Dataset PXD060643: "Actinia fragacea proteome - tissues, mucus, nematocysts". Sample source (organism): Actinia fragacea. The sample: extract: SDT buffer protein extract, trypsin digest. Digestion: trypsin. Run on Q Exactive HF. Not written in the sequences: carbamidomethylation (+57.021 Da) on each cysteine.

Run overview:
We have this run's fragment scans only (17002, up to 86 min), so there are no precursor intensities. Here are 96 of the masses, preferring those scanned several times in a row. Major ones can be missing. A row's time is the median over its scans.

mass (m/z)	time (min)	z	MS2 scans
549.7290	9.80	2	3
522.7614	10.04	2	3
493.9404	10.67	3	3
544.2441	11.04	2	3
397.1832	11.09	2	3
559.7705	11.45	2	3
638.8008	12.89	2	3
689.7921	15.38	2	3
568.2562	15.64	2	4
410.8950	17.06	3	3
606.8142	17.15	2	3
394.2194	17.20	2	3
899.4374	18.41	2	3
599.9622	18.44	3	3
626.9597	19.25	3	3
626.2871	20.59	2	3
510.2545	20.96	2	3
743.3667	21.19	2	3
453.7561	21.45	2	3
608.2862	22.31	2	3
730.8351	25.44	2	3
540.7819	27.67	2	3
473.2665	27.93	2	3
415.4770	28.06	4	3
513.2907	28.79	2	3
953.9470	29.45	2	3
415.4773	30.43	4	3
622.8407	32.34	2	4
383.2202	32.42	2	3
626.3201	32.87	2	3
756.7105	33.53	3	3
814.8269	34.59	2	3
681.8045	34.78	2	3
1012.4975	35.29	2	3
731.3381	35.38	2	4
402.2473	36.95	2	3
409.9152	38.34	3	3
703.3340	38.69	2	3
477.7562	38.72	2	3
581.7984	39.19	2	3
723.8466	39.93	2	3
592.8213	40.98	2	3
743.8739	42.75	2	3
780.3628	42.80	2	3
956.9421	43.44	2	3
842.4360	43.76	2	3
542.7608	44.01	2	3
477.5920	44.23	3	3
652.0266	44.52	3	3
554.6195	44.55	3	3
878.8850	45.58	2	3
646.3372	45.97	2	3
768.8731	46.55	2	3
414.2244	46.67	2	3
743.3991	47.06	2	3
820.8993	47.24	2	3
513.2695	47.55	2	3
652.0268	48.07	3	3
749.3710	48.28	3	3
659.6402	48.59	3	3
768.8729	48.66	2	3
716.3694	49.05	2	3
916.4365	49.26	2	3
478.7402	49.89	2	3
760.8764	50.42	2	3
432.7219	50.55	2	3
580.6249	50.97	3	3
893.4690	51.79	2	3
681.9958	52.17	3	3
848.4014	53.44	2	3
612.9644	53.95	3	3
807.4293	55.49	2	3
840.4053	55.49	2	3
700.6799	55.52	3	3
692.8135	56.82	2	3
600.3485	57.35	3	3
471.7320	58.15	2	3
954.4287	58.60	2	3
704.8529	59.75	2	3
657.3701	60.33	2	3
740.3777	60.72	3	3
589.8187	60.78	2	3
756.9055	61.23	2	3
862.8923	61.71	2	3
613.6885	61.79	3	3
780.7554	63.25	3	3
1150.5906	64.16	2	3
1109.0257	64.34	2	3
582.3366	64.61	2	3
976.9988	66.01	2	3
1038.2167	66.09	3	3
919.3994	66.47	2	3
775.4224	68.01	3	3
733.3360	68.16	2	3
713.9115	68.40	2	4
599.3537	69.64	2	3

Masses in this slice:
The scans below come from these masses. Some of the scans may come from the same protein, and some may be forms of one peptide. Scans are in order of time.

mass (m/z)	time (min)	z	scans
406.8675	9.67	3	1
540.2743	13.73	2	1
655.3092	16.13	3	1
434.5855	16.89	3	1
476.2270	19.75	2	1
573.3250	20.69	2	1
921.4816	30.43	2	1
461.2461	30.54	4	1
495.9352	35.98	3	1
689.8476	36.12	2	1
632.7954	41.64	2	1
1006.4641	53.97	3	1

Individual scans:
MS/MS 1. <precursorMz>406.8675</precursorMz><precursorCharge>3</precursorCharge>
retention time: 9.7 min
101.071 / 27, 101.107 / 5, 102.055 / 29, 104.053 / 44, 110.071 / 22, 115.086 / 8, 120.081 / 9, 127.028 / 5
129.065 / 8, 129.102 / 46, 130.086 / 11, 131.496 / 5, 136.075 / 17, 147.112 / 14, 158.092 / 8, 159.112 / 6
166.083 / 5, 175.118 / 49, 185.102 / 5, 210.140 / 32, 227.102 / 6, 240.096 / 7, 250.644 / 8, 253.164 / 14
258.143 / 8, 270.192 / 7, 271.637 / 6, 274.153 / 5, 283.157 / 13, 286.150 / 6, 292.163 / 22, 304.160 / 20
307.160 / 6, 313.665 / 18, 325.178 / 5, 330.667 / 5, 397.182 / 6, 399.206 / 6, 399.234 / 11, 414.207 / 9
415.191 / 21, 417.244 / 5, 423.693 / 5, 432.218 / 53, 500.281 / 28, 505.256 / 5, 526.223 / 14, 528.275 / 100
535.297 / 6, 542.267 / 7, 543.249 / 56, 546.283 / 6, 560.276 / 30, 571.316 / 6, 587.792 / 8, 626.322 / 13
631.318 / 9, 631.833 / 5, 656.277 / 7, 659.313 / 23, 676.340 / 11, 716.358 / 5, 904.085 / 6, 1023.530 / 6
Fragment assignments: 175.118 = y1 | 304.160 = y2 | 432.218 = y3 | 560.276 = y4 | 270.192 = b2 | 399.234 = b3 | 528.275 = b4 | 659.313 = b5 | 158.092 = y1-NH3 | 286.150 = y2-H2O | 414.207 = y3-H2O | 415.191 = y3-NH3 | 542.267 = y4-H2O | 543.249 = y4-NH3 | 271.637 = y4-H2O++ | 253.164 = b2-NH3 | 500.281 = a4 | 631.318 = a5 | 101.071 = imm. Q | 102.055 = imm. E | 104.053 = imm. M
Candidate peptides:
1. LREEMQQER: 99%

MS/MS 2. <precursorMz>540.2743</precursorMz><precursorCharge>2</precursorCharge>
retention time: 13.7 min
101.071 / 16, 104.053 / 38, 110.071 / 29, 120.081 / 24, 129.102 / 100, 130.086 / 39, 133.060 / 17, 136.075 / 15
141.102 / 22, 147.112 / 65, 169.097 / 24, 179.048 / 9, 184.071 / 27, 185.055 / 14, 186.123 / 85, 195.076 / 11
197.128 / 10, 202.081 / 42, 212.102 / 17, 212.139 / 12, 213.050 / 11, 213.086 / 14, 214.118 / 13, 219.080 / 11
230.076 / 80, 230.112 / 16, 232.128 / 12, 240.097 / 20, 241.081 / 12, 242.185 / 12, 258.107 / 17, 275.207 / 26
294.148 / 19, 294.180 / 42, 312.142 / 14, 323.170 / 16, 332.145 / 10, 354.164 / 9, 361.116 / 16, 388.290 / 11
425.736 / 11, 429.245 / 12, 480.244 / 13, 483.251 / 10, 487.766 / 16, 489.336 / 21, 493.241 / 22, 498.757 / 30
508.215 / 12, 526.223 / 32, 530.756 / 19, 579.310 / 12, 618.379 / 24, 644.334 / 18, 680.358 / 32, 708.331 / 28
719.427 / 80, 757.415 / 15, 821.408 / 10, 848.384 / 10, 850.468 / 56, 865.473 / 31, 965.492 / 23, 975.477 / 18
Fragment assignments: 147.112 = y1 | 275.207 = y2 | 388.290 = y3 | 489.336 = y4 | 618.379 = y5 | 719.427 = y6 | 850.468 = y7 | 425.736 = y7++ | 965.492 = y8 | 483.251 = y8++ | 230.076 = b2 | 361.116 = b3 | 129.102 = y1-H2O | 130.086 = y1-NH3 | 213.050 = b2-NH3 | 202.081 = a2 | 332.145 = int TET | 104.053 = imm. M
Candidate peptides:
1. NDMTETLKK: 99%

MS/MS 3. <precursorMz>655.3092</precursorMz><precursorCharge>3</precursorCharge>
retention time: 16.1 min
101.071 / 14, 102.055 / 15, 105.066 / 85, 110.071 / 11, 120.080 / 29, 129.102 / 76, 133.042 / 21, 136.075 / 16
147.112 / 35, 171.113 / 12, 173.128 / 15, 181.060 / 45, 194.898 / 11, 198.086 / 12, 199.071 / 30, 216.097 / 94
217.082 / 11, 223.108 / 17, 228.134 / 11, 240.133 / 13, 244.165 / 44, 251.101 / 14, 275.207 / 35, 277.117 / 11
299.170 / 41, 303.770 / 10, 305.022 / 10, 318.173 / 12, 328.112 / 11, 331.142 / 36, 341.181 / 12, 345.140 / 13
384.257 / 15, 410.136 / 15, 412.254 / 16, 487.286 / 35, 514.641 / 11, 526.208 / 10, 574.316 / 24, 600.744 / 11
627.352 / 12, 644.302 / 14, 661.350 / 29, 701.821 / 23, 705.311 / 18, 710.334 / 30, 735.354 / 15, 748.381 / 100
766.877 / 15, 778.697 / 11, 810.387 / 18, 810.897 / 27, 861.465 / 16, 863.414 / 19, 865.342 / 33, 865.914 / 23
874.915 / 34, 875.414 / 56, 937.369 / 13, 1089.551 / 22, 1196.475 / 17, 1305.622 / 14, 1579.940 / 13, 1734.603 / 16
Fragment assignments: 147.112 = y1 | 275.207 = y2 | 487.286 = y4 | 574.316 = y5 | 661.350 = y6 | 748.381 = y7 | 861.465 = y8 | 1089.551 = y10 | 1305.622 = y12 | 710.334 = y13++ | 766.877 = y14++ | 810.387 = y15++ | 874.915 = y16++ | 216.097 = b2 | 345.140 = b3 | 129.102 = y1-H2O | 701.821 = y13-NH3++ | 865.914 = y16-H2O++ | 198.086 = b2-H2O | 199.071 = b2-NH3 | 328.112 = b3-NH3 | 217.082 = int ES | 228.134 = int LN | 341.181 = int PDK | 101.071 = imm. Q | 102.055 = imm. E | 875.414 = y16++ 13C
Candidate peptides:
1. SQESLNSENNLSSSPDKK: 99%

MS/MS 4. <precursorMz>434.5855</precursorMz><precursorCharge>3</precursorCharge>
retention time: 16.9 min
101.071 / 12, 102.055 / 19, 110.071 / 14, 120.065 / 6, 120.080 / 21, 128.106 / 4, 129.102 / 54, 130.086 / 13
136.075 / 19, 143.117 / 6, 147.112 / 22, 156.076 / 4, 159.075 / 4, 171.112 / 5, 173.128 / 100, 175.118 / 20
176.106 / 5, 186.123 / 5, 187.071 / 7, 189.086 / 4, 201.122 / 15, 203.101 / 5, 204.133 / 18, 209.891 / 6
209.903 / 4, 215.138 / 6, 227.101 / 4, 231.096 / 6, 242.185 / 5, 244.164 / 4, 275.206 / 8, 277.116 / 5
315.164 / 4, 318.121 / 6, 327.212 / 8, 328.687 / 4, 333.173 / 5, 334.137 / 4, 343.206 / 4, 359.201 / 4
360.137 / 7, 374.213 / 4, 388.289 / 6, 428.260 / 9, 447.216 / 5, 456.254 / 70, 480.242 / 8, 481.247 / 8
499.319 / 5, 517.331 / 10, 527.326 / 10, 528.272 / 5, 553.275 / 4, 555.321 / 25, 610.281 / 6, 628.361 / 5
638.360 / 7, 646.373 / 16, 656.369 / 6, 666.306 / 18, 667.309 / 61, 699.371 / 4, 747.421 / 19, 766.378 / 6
Fragment assignments: 147.112 = y1 | 275.206 = y2 | 388.289 = y3 | 517.331 = y4 | 646.373 = y5 | 747.421 = y6 | 374.213 = y6++ | 327.212 = b3 | 456.254 = b4 | 555.321 = b5 | 656.369 = b6 | 328.687 = b6++ | 129.102 = y1-H2O | 130.086 = y1-NH3 | 499.319 = y4-H2O | 628.361 = y5-H2O | 638.360 = b6-H2O | 428.260 = a4 | 527.326 = a5 | 360.137 = int TEE | 102.055 = imm. E
Candidate peptides:
1. RLGEVTEELKK: 99%

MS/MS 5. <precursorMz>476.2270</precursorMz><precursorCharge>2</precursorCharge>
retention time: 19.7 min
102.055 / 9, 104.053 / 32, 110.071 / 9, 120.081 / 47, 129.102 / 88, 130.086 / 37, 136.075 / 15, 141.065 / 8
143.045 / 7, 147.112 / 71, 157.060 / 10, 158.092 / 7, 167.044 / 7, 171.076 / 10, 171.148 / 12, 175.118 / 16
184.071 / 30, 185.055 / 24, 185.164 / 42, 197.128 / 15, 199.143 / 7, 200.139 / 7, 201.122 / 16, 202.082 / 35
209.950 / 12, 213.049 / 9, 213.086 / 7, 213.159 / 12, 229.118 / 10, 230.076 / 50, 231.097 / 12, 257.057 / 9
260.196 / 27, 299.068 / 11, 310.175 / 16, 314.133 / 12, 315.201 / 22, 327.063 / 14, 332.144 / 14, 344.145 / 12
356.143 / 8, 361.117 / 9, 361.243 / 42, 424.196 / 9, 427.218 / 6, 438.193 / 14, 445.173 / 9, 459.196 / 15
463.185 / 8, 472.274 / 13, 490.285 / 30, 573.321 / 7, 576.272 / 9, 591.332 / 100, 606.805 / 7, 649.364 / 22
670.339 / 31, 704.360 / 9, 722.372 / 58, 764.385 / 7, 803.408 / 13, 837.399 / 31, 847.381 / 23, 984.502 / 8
Relative to scan 2, the neutral mass is about 128.09 Da lighter. Shared peaks include that scan's b2, b3 and y1. Moved by the same mass: that scan's y3 to 260.196 (y2 here), y4 to 361.243 (y3 here), y5 to 490.285 (y4 here), y6 to 591.332 (y5 here), y7 to 722.372 (y6 here).
Fragment assignments: 147.112 = y1 | 260.196 = y2 | 361.243 = y3 | 490.285 = y4 | 591.332 = y5 | 722.372 = y6 | 837.399 = y7 | 230.076 = b2 | 361.117 = b3 | 129.102 = y1-H2O | 130.086 = y1-NH3 | 472.274 = y4-H2O | 573.321 = y5-H2O | 704.360 = y6-H2O | 213.049 = b2-NH3 | 202.082 = a2 | 213.086 = int TE-H2O | 231.097 = int TE | 314.133 = int TET-H2O | 332.144 = int TET | 463.185 = int MTET | 102.055 = imm. E | 104.053 = imm. M
Candidate peptides:
1. NDMTETLK: 99%

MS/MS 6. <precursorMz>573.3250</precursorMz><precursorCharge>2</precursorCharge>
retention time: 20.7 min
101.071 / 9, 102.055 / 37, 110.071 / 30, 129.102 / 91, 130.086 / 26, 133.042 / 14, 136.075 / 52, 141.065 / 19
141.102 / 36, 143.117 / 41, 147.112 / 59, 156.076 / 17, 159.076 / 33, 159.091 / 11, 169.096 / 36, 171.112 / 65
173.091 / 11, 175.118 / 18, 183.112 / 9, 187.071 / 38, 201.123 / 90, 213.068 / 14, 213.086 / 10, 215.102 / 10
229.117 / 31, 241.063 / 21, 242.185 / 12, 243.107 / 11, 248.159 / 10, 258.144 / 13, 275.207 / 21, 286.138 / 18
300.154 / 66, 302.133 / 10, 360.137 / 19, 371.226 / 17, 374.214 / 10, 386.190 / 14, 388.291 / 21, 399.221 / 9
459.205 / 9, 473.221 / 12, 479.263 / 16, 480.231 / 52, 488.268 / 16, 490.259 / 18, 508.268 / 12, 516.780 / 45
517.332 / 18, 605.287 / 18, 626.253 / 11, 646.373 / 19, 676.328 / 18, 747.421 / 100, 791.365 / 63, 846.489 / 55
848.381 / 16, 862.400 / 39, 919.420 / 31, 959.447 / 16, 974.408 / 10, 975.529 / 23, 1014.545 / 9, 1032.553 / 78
Against scan 4, the neutral mass is about 156.10 Da lighter. The peaks in common include that scan's y1, y2, y3, y4, y5, y6 and y6++. Shifted by that mass: scan 4's b3 to 171.112 (b2 here), b4 to 300.154 (b3 here), b5 to 399.221 (b4 here).
Fragment assignments: 147.112 = y1 | 275.207 = y2 | 388.291 = y3 | 517.332 = y4 | 646.373 = y5 | 747.421 = y6 | 374.214 = y6++ | 846.489 = y7 | 975.529 = y8 | 488.268 = y8++ | 1032.553 = y9 | 516.780 = y9++ | 171.112 = b2 | 300.154 = b3 | 399.221 = b4 | 129.102 = y1-H2O | 130.086 = y1-NH3 | 479.263 = y8-H2O++ | 1014.545 = y9-H2O | 508.268 = y9-NH3++ | 143.117 = a2 | 371.226 = a4 | 286.138 = int GEV | 360.137 = int TEE | 459.205 = int EVTE | 473.221 = int TEEL | 102.055 = imm. E
Candidate peptides:
1. LGEVTEELKK: 99%

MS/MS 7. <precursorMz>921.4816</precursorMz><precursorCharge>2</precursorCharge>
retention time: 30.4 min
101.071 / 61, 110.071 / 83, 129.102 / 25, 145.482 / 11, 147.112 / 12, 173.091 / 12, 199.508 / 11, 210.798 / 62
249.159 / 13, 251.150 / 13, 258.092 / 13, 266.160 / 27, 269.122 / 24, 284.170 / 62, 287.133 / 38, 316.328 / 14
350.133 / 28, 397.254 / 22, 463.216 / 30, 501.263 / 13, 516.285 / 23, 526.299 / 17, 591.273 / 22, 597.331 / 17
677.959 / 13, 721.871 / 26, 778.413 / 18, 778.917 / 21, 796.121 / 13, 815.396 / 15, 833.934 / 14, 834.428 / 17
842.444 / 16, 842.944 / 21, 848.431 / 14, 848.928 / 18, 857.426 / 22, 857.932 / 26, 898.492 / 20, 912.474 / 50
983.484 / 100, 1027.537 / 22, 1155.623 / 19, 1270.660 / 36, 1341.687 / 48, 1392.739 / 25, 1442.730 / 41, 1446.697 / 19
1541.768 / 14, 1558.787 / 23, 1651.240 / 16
Fragment assignments: 147.112 = y1 | 284.170 = y2 | 397.254 = y3 | 526.299 = y4 | 597.331 = y5 | 898.492 = y8 | 1027.537 = y9 | 1155.623 = y10 | 1270.660 = y11 | 1341.687 = y12 | 1442.730 = y13 | 721.871 = y13++ | 778.413 = y14++ | 842.444 = y15++ | 287.133 = b3 | 501.263 = b5 | 1558.787 = b15 | 848.431 = b16++ | 129.102 = y1-H2O | 266.160 = y2-H2O | 833.934 = y15-NH3++ | 269.122 = b3-H2O | 1541.768 = b15-NH3 | 912.474 = precursor-H2O++ | 173.091 = int TA | 251.150 = int LH | 101.071 = imm. Q | 110.071 = imm. H | 778.917 = y14++ 13C | 842.944 = y15++ 13C | 848.928 = b16++ 13C
Candidate peptides:
1. ASQLTADKESLTAELHK: 99%

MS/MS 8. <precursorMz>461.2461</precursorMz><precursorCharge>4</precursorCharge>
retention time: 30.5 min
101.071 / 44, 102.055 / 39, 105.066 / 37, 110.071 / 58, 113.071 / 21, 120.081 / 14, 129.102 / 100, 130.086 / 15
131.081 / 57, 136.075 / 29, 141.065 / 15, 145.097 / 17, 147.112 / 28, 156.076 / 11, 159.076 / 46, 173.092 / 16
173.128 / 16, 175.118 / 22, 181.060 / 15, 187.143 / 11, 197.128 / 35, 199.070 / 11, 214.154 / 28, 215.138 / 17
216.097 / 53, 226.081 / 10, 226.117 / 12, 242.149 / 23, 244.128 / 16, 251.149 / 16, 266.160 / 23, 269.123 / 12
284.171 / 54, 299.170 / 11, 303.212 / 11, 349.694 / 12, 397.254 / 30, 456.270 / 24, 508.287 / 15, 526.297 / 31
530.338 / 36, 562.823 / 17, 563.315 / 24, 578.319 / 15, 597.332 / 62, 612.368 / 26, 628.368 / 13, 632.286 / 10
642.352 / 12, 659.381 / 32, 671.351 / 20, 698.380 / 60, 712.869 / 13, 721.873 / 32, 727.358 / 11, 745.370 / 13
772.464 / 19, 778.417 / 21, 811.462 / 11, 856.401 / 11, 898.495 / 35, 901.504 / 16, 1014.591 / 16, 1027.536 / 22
The same neutral mass as scan 7, at another charge and at about the same time. Recurring here: that scan's y2, y3, y4, y5, y8, y9, y13++ and y14++.
Fragment assignments: 147.112 = y1 | 284.171 = y2 | 397.254 = y3 | 526.297 = y4 | 597.332 = y5 | 299.170 = y5++ | 698.380 = y6 | 349.694 = y6++ | 811.462 = y7 | 898.495 = y8 | 1027.536 = y9 | 578.319 = y10++ | 671.351 = y12++ | 721.873 = y13++ | 778.417 = y14++ | 159.076 = b2 | 129.102 = y1-H2O | 130.086 = y1-NH3 | 266.160 = y2-H2O | 508.287 = y4-H2O | 712.869 = y13-H2O++ | 141.065 = b2-H2O | 269.123 = b3-H2O | 131.081 = a2 | 145.097 = int TA-CO | 173.092 = int TA | 187.143 = int LT-CO | 197.128 = int LT-H2O | 214.154 = int QL-CO | 215.138 = int LT | 216.097 = int SQ | 242.149 = int QL | 244.128 = int DK | 251.149 = int LH | 101.071 = imm. Q | 102.055 = imm. E | 110.071 = imm. H
Candidate peptides:
1. ASQLTADKESLTAELHK: 99%
Probable co-eluting peptide: KLQLEIENLKR/3 at m/z 461.95, with 175.118 = y1 | 303.212 = y2 | 530.338 = y4 | 612.368 = b5 | 659.381 = y5 | 772.464 = y6 | 901.504 = y7 | 1014.591 = y8

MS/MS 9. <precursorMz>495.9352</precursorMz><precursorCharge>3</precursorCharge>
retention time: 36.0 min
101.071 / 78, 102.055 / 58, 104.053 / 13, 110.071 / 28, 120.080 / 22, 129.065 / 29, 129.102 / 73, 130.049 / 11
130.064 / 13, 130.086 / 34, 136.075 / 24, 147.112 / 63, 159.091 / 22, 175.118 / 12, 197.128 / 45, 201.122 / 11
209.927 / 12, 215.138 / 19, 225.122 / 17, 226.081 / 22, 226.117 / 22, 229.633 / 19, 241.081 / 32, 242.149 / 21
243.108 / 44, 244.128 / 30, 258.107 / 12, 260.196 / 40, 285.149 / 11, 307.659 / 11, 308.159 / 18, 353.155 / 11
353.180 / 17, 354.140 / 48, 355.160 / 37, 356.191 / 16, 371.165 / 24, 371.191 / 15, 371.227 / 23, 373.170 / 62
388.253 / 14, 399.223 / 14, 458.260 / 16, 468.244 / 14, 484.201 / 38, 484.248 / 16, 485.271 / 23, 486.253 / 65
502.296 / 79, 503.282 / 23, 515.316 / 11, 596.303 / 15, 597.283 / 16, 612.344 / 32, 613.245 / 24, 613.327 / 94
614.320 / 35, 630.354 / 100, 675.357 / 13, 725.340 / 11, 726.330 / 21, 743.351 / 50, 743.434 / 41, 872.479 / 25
Fragment assignments: 147.112 = y1 | 260.196 = y2 | 388.253 = y3 | 502.296 = y4 | 630.354 = y5 | 743.434 = y6 | 872.479 = y7 | 244.128 = b2 | 373.170 = b3 | 486.253 = b4 | 307.659 = b5++ | 743.351 = b6 | 129.102 = y1-H2O | 130.086 = y1-NH3 | 371.227 = y3-NH3 | 485.271 = y4-NH3 | 613.327 = y5-NH3 | 226.117 = b2-H2O | 355.160 = b3-H2O | 468.244 = b4-H2O | 596.303 = b5-H2O | 597.283 = b5-NH3 | 725.340 = b6-H2O | 726.330 = b6-NH3 | 458.260 = a4 | 242.149 = int IQ | 243.108 = int QN | 258.107 = int QE | 353.180 = int EIQ-H2O | 356.191 = int LQN | 371.165 = int QNQ | 371.191 = int EIQ | 484.248 = int LQNQ | 101.071 = imm. Q | 102.055 = imm. E
Candidate peptides:
1. DKEIQELQNQLK: 99%

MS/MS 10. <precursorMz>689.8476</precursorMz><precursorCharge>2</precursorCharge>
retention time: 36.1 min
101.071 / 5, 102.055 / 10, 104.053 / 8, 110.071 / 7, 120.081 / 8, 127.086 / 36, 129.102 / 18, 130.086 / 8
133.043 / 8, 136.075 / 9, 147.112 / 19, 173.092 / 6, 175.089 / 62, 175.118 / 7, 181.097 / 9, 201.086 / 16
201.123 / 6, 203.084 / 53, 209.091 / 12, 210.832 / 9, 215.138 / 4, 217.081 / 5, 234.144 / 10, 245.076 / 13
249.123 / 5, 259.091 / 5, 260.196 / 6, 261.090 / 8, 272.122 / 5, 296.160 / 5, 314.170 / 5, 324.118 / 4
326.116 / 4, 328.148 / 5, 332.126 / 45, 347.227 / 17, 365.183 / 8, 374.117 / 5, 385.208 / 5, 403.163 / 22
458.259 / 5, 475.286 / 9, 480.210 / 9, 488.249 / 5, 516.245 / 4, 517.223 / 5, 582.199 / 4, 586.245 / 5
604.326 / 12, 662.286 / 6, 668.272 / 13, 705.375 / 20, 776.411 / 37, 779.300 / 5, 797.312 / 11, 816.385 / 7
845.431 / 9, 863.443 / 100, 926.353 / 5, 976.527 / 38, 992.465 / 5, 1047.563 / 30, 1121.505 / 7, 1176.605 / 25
Fragment assignments: none made
Candidate peptides: no confident match

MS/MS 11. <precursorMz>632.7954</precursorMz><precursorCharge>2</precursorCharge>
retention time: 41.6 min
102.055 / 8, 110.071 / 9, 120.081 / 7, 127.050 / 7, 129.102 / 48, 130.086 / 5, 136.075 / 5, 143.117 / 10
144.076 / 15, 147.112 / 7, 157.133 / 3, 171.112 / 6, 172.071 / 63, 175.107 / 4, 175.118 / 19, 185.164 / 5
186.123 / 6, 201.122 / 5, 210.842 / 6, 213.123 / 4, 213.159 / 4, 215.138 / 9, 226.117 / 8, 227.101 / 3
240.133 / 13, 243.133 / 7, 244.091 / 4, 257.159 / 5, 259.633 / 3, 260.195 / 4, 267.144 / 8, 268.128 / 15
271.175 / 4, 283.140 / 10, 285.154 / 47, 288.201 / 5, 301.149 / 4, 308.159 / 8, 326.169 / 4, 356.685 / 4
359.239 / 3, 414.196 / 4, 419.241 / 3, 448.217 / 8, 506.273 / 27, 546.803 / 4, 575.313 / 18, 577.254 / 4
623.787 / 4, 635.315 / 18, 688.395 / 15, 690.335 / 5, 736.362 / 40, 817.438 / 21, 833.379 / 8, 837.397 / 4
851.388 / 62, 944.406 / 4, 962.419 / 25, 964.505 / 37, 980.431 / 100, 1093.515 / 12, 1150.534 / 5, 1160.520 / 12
Fragment assignments: 175.118 = y1 | 288.201 = y2 | 419.241 = y3 | 506.273 = y4 | 635.315 = y5 | 736.362 = y6 | 851.388 = y7 | 980.431 = y8 | 1093.515 = y9 | 1150.534 = y10 | 172.071 = b2 | 285.154 = b3 | 414.196 = b4 | 271.175 = y2-NH3 | 833.379 = y7-H2O | 962.419 = y8-H2O | 267.144 = b3-H2O | 268.128 = b3-NH3 | 144.076 = a2 | 257.159 = a3 | 623.787 = precursor-H2O++ | 143.117 = int GL-CO | 171.112 = int GL | 215.138 = int LE-CO | 243.133 = int LE | 102.055 = imm. E
Candidate peptides:
1. NGLEDTESMLR: 99%

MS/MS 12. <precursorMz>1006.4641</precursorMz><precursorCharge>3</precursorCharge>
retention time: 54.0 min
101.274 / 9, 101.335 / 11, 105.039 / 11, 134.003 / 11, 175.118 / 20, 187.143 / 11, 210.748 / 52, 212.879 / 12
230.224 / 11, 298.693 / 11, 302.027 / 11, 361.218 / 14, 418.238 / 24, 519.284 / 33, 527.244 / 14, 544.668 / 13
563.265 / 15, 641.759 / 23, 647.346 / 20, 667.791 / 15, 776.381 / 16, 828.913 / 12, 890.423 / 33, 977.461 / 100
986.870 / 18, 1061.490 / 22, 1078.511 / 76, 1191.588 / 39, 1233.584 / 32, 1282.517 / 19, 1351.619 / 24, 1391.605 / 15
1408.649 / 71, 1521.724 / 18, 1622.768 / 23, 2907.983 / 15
Fragment assignments: 175.118 = y1 | 361.218 = y3 | 418.238 = y4 | 519.284 = y5 | 647.346 = y6 | 776.381 = y7 | 890.423 = y8 | 977.461 = y9 | 1078.511 = y10 | 1191.588 = y11 | 1351.619 = y12 | 1408.649 = y13 | 1521.724 = y14 | 1622.768 = y15 | 563.265 = b6 | 1282.517 = b13 | 1061.490 = y10-NH3 | 1391.605 = y13-NH3
Candidate peptides:
1. SSTSSLCTSEGNAITLGCLTSNEQTGSVR: 99%

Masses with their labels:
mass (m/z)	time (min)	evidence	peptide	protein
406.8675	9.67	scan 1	LREEMQQER	Ribosome-binding protein 1-like (A0A6P8IH09)
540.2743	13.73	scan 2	NDMTETLKK	Ribosome-binding protein 1-like (A0A6P8IH09)
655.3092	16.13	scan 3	SQESLNSENNLSSSPDKK	Ribosome-binding protein 1-like (A0A6P8IH09)
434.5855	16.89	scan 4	RLGEVTEELKK	Ribosome-binding protein 1-like (A0A6P8IH09)
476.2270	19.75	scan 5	NDMTETLK	Ribosome-binding protein 1-like (A0A6P8IH09)
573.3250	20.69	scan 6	LGEVTEELKK	Ribosome-binding protein 1-like (A0A6P8IH09)
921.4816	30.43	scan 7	ASQLTADKESLTAELHK	Ribosome-binding protein 1-like (A0A6P8IH09)
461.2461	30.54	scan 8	ASQLTADKESLTAELHK	Ribosome-binding protein 1-like (A0A6P8IH09)
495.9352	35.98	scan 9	DKEIQELQNQLK	Ribosome-binding protein 1-like (A0A6P8IH09)
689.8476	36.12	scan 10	no label	-
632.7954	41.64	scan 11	NGLEDTESMLR	Ribosome-binding protein 1-like (A0A6P8IH09)
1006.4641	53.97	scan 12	SSTSSLCTSEGNAITLGCLTSNEQTGSVR	Uncharacterized protein LOC116286842 (A0A6P8GYK1)

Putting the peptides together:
- Scans 1, 2, 3, 4, 5, 6, 7, 8, 9 and 11: 9 peptides of Ribosome-binding protein 1-like (LOC116301044, A0A6P8IH09, Actinia tenebrosa). These scans cover residues 263-271, 297-305, 383-399, 452-462, 541-552, 816-826 and 1005-1022 of its 1109 residues.